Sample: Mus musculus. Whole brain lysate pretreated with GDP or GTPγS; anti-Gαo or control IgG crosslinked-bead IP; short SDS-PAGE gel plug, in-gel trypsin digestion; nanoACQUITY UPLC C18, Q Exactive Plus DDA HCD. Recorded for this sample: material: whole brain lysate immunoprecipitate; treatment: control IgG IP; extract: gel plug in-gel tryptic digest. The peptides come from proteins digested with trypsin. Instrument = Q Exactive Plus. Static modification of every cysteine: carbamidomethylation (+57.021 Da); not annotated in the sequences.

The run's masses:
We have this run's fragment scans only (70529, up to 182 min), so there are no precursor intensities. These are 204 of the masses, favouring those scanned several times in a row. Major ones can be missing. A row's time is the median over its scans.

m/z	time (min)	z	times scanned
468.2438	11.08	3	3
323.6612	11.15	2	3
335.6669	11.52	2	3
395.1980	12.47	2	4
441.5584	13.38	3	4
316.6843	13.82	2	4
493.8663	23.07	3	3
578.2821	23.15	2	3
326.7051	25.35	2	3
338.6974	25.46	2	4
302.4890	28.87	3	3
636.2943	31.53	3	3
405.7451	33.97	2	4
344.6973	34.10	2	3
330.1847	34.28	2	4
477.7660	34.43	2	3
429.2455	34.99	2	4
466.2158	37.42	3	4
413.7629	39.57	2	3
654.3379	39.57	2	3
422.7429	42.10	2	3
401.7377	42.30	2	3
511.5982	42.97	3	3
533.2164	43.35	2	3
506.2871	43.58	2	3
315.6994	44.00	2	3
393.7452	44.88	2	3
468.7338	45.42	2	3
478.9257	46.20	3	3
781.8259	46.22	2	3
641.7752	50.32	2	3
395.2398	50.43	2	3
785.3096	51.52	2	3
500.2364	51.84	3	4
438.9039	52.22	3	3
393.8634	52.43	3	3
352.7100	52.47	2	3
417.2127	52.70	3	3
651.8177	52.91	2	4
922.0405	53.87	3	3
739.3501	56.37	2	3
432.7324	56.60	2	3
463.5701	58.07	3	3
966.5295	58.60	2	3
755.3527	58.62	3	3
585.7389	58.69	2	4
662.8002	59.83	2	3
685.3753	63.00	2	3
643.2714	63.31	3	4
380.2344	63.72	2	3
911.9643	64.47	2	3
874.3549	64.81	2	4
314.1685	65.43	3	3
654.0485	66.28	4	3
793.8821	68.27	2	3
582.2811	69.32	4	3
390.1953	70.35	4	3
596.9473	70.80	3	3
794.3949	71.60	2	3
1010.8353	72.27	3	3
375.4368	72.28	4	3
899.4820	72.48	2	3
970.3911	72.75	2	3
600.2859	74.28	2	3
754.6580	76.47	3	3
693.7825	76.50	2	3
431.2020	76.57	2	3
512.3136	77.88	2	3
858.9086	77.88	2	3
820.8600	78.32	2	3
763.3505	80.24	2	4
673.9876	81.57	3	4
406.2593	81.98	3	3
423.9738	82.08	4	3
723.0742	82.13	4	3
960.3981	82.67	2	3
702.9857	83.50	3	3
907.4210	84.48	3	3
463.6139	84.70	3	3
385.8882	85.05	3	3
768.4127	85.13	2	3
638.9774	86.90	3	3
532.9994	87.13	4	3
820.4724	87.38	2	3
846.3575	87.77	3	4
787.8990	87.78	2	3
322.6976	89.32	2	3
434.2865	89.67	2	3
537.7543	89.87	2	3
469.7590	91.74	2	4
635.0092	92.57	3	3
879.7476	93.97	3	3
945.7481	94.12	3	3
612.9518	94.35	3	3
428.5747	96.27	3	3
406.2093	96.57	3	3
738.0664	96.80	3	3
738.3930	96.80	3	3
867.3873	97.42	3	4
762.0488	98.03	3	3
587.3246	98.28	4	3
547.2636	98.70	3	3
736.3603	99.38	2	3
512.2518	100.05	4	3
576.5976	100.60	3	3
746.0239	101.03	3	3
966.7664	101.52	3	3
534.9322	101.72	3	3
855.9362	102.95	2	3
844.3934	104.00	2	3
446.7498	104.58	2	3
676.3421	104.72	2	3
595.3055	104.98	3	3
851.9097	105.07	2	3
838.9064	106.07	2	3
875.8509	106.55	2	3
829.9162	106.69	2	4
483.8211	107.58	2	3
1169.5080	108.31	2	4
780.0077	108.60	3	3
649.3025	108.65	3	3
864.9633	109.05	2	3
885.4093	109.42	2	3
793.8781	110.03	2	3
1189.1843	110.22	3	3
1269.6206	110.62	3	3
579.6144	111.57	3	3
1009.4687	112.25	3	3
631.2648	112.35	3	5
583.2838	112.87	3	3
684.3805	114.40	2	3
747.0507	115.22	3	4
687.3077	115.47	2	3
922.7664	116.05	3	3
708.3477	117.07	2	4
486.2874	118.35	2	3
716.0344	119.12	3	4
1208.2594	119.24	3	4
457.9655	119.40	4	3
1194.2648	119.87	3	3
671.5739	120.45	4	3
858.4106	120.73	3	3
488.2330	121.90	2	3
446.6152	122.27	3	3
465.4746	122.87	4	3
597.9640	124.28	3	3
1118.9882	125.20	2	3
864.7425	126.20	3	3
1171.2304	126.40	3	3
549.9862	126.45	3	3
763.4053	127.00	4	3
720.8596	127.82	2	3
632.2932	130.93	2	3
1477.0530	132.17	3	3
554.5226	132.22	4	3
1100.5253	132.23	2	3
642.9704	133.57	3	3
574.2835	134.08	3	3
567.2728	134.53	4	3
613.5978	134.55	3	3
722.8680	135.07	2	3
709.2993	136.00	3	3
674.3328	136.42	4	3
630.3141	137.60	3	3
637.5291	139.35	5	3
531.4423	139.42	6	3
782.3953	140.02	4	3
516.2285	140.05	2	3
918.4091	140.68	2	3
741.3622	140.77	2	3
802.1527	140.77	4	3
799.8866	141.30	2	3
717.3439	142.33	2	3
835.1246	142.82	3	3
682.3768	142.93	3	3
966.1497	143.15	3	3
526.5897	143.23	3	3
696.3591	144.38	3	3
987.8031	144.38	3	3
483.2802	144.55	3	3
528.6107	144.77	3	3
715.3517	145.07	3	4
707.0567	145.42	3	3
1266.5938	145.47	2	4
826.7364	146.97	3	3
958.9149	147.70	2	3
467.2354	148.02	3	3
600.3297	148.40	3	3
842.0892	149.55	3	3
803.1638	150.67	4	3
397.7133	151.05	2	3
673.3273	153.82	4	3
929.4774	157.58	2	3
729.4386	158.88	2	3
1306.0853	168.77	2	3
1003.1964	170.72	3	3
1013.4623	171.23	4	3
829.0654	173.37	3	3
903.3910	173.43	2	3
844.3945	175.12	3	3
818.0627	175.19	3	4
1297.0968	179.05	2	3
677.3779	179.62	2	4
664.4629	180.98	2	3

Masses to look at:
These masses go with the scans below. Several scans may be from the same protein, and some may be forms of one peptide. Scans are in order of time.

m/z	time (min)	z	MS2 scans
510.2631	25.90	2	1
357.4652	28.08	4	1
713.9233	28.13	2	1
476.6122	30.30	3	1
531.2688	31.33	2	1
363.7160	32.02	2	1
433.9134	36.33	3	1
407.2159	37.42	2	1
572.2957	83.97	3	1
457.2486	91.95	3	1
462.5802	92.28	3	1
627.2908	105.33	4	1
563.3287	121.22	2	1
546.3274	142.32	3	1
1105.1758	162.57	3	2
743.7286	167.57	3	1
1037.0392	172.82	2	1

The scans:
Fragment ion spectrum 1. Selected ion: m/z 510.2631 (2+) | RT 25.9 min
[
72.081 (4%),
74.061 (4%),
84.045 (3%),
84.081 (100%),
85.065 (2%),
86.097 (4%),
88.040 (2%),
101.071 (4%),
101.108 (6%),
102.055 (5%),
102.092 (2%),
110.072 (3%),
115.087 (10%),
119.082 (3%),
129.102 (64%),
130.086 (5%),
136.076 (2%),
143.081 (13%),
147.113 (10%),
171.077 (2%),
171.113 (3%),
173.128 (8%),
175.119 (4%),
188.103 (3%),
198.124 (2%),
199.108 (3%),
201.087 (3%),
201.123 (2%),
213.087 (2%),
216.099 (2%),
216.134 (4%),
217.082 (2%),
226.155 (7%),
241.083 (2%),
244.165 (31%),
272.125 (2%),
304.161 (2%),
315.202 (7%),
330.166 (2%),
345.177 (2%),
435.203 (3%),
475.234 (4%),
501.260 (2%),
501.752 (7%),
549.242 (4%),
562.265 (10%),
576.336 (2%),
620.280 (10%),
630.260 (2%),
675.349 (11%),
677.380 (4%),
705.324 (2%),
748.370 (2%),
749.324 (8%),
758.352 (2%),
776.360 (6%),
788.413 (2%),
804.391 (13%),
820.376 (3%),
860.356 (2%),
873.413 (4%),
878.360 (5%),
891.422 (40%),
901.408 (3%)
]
Match: KSELSCAPK - high, 99%
From: Coronin-1C (Coro1c, Q9WUM4)
Ions assigned:
- 84.045: imm E-18
- 84.081: imm K-17
- 86.097: imm L/I
- 101.108: a1
- 102.055: imm E
- 129.102: y1-18
- 130.086: y1-17
- 147.113: y1
- 198.124: b2-18
- 199.108: b2-17
- 216.134: b2
- 226.155: y2-18
- 244.165: y2
- 315.202: y3
- 330.166: internal SEL
- 345.177: b3
- 475.234: y4
- 501.260: precursor-18^2
- 501.752: precursor-17^2
- 562.265: y5
- 675.349: y6
- 705.324: b6
- 748.370: a7
- 758.352: b7-18
- 776.360: b7
- 804.391: y7
- 873.413: b8
- 891.422: y8

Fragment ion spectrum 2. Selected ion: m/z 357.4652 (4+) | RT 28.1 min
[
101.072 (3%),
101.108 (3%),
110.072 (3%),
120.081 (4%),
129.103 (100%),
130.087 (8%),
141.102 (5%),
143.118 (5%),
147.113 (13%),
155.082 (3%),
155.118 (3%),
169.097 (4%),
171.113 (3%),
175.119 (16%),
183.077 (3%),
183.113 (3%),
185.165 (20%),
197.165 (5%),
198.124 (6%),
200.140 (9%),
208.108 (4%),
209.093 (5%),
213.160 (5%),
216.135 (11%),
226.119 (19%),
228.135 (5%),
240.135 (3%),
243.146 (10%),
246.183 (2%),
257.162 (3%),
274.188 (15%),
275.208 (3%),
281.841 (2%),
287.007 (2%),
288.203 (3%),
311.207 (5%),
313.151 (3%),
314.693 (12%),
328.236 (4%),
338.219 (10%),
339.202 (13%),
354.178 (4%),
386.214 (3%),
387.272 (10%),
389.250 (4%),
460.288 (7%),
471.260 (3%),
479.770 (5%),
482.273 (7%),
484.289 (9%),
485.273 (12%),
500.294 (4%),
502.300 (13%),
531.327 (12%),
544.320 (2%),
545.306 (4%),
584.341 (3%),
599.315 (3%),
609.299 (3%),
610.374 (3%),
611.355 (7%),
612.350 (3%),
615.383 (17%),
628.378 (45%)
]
Match: KNILDSKPAANKK - high, 99%
From: Coronin-1C (Coro1c, Q9WUM4)
Ions assigned:
- 101.108: a1
- 129.103: y1-18
- 130.087: y1-17
- 147.113: y1
- 226.119: b2-17
- 240.135: internal PAA
- 243.146: b2
- 275.208: y2
- 281.841: y8^3
- 314.693: y6^2
- 328.236: a3
- 338.219: b3-18
- 339.202: b3-17
- 354.178: internal PAAN
- 389.250: y3
- 460.288: y4
- 471.260: y9-17^2
- 479.770: y9^2
- 482.273: internal PAANK
- 531.327: y5
- 584.341: b5
- 611.355: y6-17
- 628.378: y6

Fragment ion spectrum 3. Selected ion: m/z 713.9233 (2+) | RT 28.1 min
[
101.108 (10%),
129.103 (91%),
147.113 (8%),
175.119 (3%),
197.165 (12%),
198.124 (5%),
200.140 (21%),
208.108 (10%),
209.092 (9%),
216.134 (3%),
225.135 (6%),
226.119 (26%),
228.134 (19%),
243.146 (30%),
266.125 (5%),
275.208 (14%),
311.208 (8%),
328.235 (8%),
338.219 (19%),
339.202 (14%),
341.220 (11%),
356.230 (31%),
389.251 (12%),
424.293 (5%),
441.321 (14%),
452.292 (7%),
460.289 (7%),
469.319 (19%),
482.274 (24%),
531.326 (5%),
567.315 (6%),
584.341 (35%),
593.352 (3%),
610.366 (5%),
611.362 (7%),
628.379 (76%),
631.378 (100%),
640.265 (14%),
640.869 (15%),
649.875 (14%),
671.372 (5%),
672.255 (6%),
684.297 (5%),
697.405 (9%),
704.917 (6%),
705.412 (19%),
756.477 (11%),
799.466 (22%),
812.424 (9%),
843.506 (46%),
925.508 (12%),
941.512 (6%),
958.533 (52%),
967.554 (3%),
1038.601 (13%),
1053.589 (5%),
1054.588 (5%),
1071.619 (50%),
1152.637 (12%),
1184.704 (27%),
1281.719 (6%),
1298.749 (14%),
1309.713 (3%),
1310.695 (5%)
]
The same neutral mass as scan 2, in a different charge state and at about the same time. Shared peaks include scan 2's b2, b5, y1, y2, y3, y4, y5 and y6.
Match: KNILDSKPAANKK - high, 99%
From: Coronin-1C (Coro1c, Q9WUM4)
Ions assigned:
- 101.108: a1
- 129.103: y1-18
- 147.113: y1
- 198.124: internal SK-18
- 200.140: internal NI-28
- 216.134: internal SK
- 225.135: b2-18
- 226.119: b2-17
- 228.134: internal NI
- 243.146: b2
- 275.208: y2
- 328.235: a3
- 338.219: b3-18
- 339.202: b3-17
- 341.220: internal NIL
- 356.230: b3
- 389.251: y3
- 441.321: a4
- 452.292: b4-17
- 460.289: y4
- 469.319: b4
- 482.274: internal PAANK
- 531.326: y5
- 567.315: b5-17
- 584.341: b5
- 628.379: y6
- 640.869: b12^2
- 649.875: y12^2
- 671.372: b6
- 704.917: precursor-18^2
- 705.412: precursor-17^2
- 756.477: y7
- 799.466: b7
- 843.506: y8
- 941.512: y9-17
- 958.533: y9
- 967.554: b9
- 1038.601: b10
- 1054.588: y10-17
- 1071.619: y10
- 1152.637: b11
- 1184.704: y11
- 1281.719: y12-17
- 1298.749: y12

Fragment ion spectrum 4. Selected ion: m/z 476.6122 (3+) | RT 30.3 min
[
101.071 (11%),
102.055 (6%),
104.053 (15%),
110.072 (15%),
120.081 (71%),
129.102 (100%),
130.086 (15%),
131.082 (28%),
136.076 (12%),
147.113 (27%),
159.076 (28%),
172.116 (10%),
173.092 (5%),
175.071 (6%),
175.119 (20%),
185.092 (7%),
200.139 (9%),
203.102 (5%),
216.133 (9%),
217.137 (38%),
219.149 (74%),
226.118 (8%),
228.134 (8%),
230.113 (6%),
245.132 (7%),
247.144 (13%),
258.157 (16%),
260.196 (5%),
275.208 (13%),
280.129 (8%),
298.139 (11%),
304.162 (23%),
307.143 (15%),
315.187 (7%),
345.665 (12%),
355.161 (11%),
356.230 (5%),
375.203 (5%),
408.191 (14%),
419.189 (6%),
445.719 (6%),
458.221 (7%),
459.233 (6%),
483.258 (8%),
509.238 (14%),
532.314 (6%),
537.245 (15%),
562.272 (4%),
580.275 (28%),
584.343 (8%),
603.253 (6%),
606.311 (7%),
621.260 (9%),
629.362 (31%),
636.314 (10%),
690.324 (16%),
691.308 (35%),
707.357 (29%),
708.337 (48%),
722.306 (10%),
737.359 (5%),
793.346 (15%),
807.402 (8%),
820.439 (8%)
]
Against scan 3, this peptide measures about 0.98 Da heavier. Shared peaks include scan 3's b3, b5, y1 and y2. Shifted by that mass: that scan's y5 to 532.314, y6 to 629.362.
Match: KNILDSKPAAN[Deamidated]KK - fairly high, 85%
From: Coronin-1C (Coro1c, Q9WUM4)
Ions assigned:
- 129.102: y1-18
- 130.086: y1-17
- 147.113: y1
- 226.118: b2-17
- 275.208: y2
- 315.187: y6^2
- 356.230: b3
- 532.314: y5
- 584.343: b5
- 629.362: y6

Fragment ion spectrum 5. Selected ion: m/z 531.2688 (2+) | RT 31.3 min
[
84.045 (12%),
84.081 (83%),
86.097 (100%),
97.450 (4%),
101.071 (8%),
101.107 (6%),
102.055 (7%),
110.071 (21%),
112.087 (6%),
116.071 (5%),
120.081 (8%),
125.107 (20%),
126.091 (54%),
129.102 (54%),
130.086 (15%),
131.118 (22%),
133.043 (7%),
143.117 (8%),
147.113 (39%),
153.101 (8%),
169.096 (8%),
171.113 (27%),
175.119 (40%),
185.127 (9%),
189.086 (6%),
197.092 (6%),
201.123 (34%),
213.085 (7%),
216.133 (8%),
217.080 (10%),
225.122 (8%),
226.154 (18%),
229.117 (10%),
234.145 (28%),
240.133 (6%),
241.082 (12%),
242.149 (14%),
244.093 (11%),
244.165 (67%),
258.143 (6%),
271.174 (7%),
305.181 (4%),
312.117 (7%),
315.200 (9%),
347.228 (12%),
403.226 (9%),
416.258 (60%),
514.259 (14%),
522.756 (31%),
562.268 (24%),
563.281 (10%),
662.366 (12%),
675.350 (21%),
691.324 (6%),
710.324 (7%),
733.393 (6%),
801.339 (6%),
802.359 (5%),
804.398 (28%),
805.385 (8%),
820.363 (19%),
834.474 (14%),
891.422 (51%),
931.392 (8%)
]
Compared with scan 1, this peptide measures about 42.01 Da heavier. The peaks in common include that scan's y1, y2, y3, y5, y6, y7 and y8. Moved by the same mass: that scan's b2 to 258.143.
Match: [Acetyl]-KSELSCAPK - fairly high, 90%
From: Coronin-1C (Coro1c, Q9WUM4)
Ions assigned:
- 84.045: imm E-18
- 84.081: imm K-17
- 86.097: imm L/I
- 101.107: imm K
- 102.055: imm E
- 129.102: y1-18
- 130.086: y1-17
- 133.043: imm C(cam)
- 143.117: a1
- 147.113: y1
- 171.113: b1
- 226.154: y2-18
- 240.133: b2-18
- 244.165: y2
- 258.143: b2
- 315.200: y3
- 522.756: precursor-17^2
- 562.268: y5
- 675.350: y6
- 801.339: b7-17
- 804.398: y7
- 891.422: y8

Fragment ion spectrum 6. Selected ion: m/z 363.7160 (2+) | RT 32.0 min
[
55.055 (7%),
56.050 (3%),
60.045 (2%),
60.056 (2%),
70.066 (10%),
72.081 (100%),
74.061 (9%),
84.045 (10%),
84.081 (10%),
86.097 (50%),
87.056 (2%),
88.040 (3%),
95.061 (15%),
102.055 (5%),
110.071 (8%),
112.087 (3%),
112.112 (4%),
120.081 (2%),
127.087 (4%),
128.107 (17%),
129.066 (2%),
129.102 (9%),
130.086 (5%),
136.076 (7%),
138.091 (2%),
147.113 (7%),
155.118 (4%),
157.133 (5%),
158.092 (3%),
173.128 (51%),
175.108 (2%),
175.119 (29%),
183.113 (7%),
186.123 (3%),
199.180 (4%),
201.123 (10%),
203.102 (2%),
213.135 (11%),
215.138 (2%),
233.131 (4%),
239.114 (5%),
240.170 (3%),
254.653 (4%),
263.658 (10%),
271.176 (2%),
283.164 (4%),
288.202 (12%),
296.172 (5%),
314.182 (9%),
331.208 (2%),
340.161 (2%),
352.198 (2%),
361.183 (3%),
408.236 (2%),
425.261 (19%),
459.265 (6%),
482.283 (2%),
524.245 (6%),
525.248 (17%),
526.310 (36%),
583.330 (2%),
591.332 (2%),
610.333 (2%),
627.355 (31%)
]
Match: LGPNGIR - very low, 35%
From: Fibronectin type III domain-containing protein 7 (Fndc7, A2AED3), if the peptide is right
Ions assigned:
- 70.066: imm P
- 86.097: imm L/I
- 87.056: imm N
- 112.087: imm R-17
- 158.092: y1-17
- 175.119: y1
- 240.170: a3
- 271.176: y2-17
- 288.202: y2
- 459.265: y4

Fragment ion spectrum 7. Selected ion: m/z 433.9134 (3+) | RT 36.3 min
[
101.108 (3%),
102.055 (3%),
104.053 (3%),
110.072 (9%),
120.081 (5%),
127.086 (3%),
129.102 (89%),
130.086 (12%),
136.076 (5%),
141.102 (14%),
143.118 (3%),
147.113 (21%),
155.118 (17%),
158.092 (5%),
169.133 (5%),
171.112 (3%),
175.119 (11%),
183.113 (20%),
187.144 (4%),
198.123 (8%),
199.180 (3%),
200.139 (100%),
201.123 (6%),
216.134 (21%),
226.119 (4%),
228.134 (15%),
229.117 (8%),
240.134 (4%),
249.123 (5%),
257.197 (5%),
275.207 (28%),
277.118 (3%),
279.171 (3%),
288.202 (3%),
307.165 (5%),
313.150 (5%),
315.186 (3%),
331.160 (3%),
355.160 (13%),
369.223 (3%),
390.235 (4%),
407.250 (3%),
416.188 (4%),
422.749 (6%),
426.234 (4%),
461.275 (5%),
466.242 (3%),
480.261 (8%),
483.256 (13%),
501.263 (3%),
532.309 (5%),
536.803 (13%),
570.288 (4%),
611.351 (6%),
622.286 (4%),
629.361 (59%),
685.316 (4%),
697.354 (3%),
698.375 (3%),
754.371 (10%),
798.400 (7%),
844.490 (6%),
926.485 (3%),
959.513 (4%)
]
Compared with scan 4, the neutral mass is about 128.10 Da lighter. Recurring here: that scan's y1, y2, y5, y6 and y6^2. Shifted by that mass: scan 4's b3 to 228.134 (b2 here).
Match: NILDSKPAAN[Deamidated]KK - high, 99%
From: Coronin-1C (Coro1c, Q9WUM4)
Ions assigned:
- 101.108: imm K
- 129.102: y1-18
- 130.086: y1-17
- 147.113: y1
- 198.123: internal SK-18
- 200.139: a2
- 201.123: internal LD-28
- 216.134: internal SK
- 228.134: b2
- 229.117: internal LD
- 240.134: internal PAA
- 257.197: y2-18
- 275.207: y2
- 313.150: internal DSK-18
- 315.186: y6^2
- 331.160: internal DSK
- 355.160: internal PAAN[Deamidated]
- 390.235: y3
- 422.749: y8^2
- 461.275: y4
- 480.261: y9^2
- 483.256: internal PAAN[Deamidated]K
- 532.309: y5
- 536.803: y10^2
- 629.361: y6
- 844.490: y8
- 959.513: y9

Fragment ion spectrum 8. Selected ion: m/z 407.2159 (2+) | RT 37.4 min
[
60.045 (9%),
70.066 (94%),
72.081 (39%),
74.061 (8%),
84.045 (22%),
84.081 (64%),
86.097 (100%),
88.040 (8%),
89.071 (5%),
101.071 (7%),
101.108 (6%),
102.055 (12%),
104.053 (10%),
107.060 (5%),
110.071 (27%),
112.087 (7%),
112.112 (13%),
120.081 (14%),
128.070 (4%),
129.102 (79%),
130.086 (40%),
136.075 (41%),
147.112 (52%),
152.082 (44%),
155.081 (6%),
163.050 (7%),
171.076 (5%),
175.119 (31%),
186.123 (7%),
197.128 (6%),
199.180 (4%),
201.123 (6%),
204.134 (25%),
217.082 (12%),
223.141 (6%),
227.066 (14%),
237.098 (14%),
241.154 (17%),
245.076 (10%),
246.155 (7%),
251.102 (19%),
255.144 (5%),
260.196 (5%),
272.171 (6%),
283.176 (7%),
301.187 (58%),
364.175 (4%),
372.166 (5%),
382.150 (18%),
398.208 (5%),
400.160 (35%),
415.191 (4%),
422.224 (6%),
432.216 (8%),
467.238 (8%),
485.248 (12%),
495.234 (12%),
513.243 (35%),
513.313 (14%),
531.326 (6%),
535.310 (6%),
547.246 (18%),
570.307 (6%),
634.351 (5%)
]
Match: [Acetyl]-HGYIPGK - medium, 80%
From: Coronin-1C (Coro1c, Q9WUM4), if the peptide is right
Ions assigned:
- 70.066: imm P
- 84.081: imm K-17
- 86.097: imm L/I
- 101.108: imm K
- 110.071: imm H
- 129.102: y1-18
- 130.086: y1-17
- 136.075: imm Y
- 147.112: y1
- 152.082: a1
- 155.081: internal PG
- 186.123: y2-18
- 204.134: y2
- 237.098: b2
- 283.176: y3-18
- 301.187: y3
- 372.166: a3
- 382.150: b3-18
- 398.208: precursor-18^2
- 400.160: b3
- 485.248: a4
- 495.234: b4-18
- 513.243: b4
- 634.351: y6

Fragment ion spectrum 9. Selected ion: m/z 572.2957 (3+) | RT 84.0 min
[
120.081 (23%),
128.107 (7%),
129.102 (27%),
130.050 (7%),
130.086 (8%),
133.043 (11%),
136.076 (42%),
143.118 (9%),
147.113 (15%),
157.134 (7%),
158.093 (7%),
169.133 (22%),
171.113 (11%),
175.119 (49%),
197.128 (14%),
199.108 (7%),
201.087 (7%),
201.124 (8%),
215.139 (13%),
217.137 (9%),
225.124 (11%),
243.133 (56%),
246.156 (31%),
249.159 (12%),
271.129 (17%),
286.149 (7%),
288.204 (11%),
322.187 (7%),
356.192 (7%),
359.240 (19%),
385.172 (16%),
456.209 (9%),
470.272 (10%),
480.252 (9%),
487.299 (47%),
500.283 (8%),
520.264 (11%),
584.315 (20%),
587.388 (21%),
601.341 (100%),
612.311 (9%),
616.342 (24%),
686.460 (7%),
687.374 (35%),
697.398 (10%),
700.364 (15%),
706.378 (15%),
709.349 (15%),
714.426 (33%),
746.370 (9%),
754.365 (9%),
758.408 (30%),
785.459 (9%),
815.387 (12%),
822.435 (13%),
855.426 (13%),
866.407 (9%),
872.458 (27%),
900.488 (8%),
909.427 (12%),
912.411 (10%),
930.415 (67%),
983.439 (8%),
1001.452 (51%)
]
Match: ERLTAEDDALNQIAR - high, 99%
From: Leucine rich repeat (in FLII) interacting protein 1 (Lrrfip1, A0A087WNU6)
Ions assigned:
- 158.093: y1-17
- 175.119: y1
- 197.128: internal LT-18
- 201.087: internal AE
- 215.139: internal LT
- 246.156: y2
- 286.149: b2
- 356.192: internal LNQ
- 359.240: y3
- 470.272: y4-17
- 487.299: y4
- 500.283: b4
- 584.315: y5-17
- 601.341: y5
- 697.398: y6-17
- 700.364: b6
- 714.426: y6
- 785.459: y7
- 815.387: b7
- 900.488: y8
- 912.411: b8-18
- 930.415: b8
- 983.439: b9-18
- 1001.452: b9

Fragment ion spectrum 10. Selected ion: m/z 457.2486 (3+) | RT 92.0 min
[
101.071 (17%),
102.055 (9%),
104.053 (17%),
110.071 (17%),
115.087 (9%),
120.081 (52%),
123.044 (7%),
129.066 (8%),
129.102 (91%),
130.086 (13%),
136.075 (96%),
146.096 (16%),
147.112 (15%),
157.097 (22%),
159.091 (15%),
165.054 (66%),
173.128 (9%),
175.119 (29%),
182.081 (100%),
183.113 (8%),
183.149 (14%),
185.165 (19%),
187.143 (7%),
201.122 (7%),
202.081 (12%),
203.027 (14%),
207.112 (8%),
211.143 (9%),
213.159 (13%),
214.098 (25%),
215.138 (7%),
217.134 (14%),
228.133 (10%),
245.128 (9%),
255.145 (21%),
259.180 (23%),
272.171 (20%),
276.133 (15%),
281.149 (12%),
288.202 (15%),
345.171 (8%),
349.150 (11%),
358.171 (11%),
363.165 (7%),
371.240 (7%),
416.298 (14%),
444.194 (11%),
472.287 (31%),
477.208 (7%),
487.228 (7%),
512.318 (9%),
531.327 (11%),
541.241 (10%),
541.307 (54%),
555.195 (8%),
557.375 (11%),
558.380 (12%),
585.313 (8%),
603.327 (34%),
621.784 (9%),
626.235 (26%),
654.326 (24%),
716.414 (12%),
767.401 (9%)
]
Match: unidentified

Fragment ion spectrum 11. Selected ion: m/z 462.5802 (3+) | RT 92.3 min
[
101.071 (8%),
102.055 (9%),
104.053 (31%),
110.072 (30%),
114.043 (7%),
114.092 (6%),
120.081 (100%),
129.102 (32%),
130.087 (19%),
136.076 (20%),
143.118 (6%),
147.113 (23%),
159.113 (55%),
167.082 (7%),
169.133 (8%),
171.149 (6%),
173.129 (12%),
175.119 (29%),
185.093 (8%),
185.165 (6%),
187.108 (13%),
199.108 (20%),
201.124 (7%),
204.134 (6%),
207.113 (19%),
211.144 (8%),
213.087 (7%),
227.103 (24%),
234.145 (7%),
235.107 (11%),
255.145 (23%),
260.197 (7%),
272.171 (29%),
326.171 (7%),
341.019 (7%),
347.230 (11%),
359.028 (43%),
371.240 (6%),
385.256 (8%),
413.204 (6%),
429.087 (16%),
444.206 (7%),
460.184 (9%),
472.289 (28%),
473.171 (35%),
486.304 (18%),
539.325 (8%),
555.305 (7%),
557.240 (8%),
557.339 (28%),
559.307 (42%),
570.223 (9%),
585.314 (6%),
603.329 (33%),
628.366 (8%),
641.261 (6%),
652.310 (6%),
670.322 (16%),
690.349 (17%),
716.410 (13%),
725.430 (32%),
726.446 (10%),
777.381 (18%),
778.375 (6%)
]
Match: [Acetyl]-KCEPIIMTVPR - very low, 30%; alternatively K[Acetyl]CEPIIMTVPR - very low, 10%
From: Coronin-1C (Coro1c, Q9WUM4) (or a close relative), if the peptide is right
Ions assigned, taking the likeliest candidate:
- 102.055: imm E
- 104.053: imm M
- 143.118: a1
- 175.119: y1
- 255.145: y2-17
- 272.171: y2
- 371.240: y3
- 460.184: b3
- 472.289: y4
- 557.240: b4
- 585.314: y5-18
- 603.329: y5
- 652.310: b5-18
- 670.322: b5
- 716.410: y6

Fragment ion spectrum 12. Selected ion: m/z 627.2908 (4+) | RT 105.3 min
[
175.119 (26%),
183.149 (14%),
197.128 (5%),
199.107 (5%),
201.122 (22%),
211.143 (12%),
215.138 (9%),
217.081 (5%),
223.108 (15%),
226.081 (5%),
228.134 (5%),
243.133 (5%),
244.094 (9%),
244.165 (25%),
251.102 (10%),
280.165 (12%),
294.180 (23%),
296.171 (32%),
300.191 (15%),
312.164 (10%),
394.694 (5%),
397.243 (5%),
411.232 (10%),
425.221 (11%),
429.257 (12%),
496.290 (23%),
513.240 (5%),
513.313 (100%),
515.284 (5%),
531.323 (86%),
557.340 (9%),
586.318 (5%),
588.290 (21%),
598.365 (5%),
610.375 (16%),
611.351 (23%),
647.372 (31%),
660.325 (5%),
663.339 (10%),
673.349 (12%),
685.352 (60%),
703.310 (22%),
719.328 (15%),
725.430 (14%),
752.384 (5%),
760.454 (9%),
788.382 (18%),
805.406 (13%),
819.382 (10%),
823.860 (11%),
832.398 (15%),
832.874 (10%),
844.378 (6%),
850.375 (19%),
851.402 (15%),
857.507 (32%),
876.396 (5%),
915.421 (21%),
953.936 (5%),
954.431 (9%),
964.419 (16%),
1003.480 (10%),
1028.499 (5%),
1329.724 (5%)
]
Match: no confident match

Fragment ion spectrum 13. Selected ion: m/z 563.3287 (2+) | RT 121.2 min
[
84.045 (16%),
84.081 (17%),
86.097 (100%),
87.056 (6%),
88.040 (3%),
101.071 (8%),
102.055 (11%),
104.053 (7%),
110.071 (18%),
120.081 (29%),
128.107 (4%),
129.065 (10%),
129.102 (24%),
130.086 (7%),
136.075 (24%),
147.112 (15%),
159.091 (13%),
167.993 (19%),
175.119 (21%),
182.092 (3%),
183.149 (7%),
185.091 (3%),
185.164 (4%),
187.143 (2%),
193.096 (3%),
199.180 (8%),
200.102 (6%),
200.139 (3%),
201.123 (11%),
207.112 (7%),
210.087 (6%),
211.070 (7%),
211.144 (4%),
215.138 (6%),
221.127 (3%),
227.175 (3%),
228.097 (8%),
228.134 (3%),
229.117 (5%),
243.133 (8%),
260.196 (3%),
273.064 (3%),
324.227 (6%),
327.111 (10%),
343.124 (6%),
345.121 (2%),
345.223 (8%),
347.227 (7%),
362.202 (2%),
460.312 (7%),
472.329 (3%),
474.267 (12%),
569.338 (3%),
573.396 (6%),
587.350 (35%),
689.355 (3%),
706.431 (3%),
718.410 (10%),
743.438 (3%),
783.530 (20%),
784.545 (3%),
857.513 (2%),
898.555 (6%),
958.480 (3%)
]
Match: [Acetyl]-NADPILISLK - medium, 80%
From: Coronin-1C (Coro1c, Q9WUM4), if the peptide is right
Ions assigned:
- 84.081: imm K-17
- 86.097: imm L/I
- 87.056: imm N
- 88.040: imm D
- 129.065: a1
- 129.102: y1-18
- 130.086: y1-17
- 147.112: y1
- 200.102: a2
- 210.087: b2-18
- 211.070: b2-17
- 228.097: b2
- 260.196: y2
- 324.227: internal PIL
- 343.124: b3
- 347.227: y3
- 460.312: y4
- 573.396: y5
- 783.530: y7
- 898.555: y8

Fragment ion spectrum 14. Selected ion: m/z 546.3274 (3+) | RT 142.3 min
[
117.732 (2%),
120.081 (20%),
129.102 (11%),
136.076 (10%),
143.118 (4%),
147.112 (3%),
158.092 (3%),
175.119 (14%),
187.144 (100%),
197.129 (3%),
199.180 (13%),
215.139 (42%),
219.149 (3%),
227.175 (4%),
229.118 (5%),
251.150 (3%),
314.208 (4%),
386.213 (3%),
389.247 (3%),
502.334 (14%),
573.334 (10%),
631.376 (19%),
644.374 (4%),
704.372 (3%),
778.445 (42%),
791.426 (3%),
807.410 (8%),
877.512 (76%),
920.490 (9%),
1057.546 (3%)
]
Match: unknown

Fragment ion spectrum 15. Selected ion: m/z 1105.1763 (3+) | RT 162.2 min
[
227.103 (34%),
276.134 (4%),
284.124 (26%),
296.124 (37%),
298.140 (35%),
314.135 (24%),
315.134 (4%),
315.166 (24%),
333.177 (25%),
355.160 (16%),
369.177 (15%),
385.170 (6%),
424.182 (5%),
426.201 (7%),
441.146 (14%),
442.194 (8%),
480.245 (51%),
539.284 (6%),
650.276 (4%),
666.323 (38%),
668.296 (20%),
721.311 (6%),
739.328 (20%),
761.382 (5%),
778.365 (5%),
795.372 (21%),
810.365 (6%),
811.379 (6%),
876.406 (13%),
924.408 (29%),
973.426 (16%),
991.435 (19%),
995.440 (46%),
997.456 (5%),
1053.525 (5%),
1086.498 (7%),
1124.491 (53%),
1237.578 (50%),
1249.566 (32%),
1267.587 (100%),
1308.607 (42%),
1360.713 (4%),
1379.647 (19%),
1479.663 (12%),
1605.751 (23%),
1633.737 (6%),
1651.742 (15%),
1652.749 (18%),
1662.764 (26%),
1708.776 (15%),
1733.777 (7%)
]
Match: [Acetyl]-KSDLFQDDLYPDTAGPEAALEAEEWFEGK - medium, 75%
From: Coronin-1C (Coro1c, Q9WUM4), if the peptide is right
Ions assigned:
- 227.103: internal PE
- 276.134: internal FQ
- 284.124: internal GPE
- 296.124: internal PDT-18
- 298.140: internal PEA
- 314.135: internal PDT
- 315.166: y3-18
- 333.177: y3
- 355.160: b3-18
- 369.177: internal PEAA
- 385.170: internal PDTA
- 442.194: internal PDTAG
- 480.245: y4
- 666.323: y5
- 761.382: b6
- 795.372: y6
- 876.406: b7
- 924.408: y7
- 973.426: b8-18
- 991.435: b8
- 995.440: y8
- 1086.498: b9-18
- 1124.491: y9
- 1237.578: y10
- 1249.566: b10-18
- 1267.587: b10
- 1308.607: y11
- 1379.647: y12
- 1479.663: b12
- 1605.751: y14
- 1633.737: b14-18
- 1651.742: b14
- 1652.749: b14+i
- 1662.764: y15
- 1708.776: b15

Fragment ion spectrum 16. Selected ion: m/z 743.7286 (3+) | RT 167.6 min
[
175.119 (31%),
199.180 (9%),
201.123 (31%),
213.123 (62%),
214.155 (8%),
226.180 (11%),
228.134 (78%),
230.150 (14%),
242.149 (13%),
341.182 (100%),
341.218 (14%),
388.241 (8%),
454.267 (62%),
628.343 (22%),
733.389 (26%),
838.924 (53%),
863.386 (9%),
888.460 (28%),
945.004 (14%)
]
Match: [Acetyl]-AVQLVPDSALSLLMMTEGRR - fairly high, 90%
From: FERM domain containing 4A (Frmd4a, H3BIZ7)
Ions assigned:
- 175.119: y1
- 201.123: internal LS
- 213.123: b2
- 214.155: internal QL-28
- 228.134: internal VQ
- 242.149: internal QL
- 341.182: b3
- 341.218: internal VQL
- 388.241: y3
- 454.267: b4
- 838.924: y15^2
- 863.386: y7-17
- 888.460: y16^2
- 945.004: y17^2

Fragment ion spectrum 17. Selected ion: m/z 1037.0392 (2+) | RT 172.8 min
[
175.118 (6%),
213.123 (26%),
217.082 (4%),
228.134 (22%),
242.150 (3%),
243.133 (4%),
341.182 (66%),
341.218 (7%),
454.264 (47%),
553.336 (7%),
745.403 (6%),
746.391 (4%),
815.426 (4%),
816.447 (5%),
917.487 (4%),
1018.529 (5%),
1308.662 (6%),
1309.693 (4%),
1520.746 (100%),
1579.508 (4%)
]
Against scan 16, the neutral mass is about 156.10 Da lighter. The peaks in common include that scan's b2, b3, b4 and y1.
Match: [Acetyl]-AVQLVPDSALSLLMMTEGR - fairly high, 90%
From: FERM domain containing 4A (Frmd4a, H3BIZ7)
Ions assigned:
- 175.118: y1
- 213.123: b2
- 228.134: internal VQ
- 242.150: internal QL
- 341.182: b3
- 341.218: internal VQL
- 454.264: b4
- 553.336: b5
- 1308.662: y12
- 1520.746: y14

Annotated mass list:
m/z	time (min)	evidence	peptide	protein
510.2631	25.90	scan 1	KSELSCAPK	Coro1c
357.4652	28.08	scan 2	KNILDSKPAANKK	Coro1c
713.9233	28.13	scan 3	KNILDSKPAANKK	Coro1c
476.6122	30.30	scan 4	KNILDSKPAAN[Deamidated]KK	Coro1c
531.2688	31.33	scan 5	[Acetyl]-KSELSCAPK	Coro1c
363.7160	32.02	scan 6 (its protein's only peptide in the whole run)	LGPNGIR (only a guess)	Fndc7, if the peptide is right (rests on one peptide)
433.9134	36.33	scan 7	NILDSKPAAN[Deamidated]KK	Coro1c
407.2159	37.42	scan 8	[Acetyl]-HGYIPGK (uncertain)	Coro1c, if the peptide is right
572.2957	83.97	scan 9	ERLTAEDDALNQIAR	Lrrfip1
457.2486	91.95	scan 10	unassigned	-
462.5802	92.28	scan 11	[Acetyl]-KCEPIIMTVPR (only a guess)	Coro1c (or a close relative), if the peptide is right
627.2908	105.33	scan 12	unassigned	-
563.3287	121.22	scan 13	[Acetyl]-NADPILISLK (uncertain)	Coro1c, if the peptide is right
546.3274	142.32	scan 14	unassigned	-
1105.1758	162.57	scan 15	[Acetyl]-KSDLFQDDLYPDTAGPEAALEAEEWFEGK (uncertain)	Coro1c, if the peptide is right
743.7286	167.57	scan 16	[Acetyl]-AVQLVPDSALSLLMMTEGRR	Frmd4a
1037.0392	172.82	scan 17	[Acetyl]-AVQLVPDSALSLLMMTEGR	Frmd4a

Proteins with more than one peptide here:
- Scans 1, 2, 3, 4, 5 and 7: 3 peptides of Coronin-1C (Coro1c, Q9WUM4). These scans cover residues 407-427 of its 474 residues. Scans 8, 11, 13 and 15 may belong here too.
- Scans 16 and 17: 2 peptides of FERM domain containing 4A (Frmd4a, H3BIZ7). These scans cover residues 2-21 of its 1035 residues.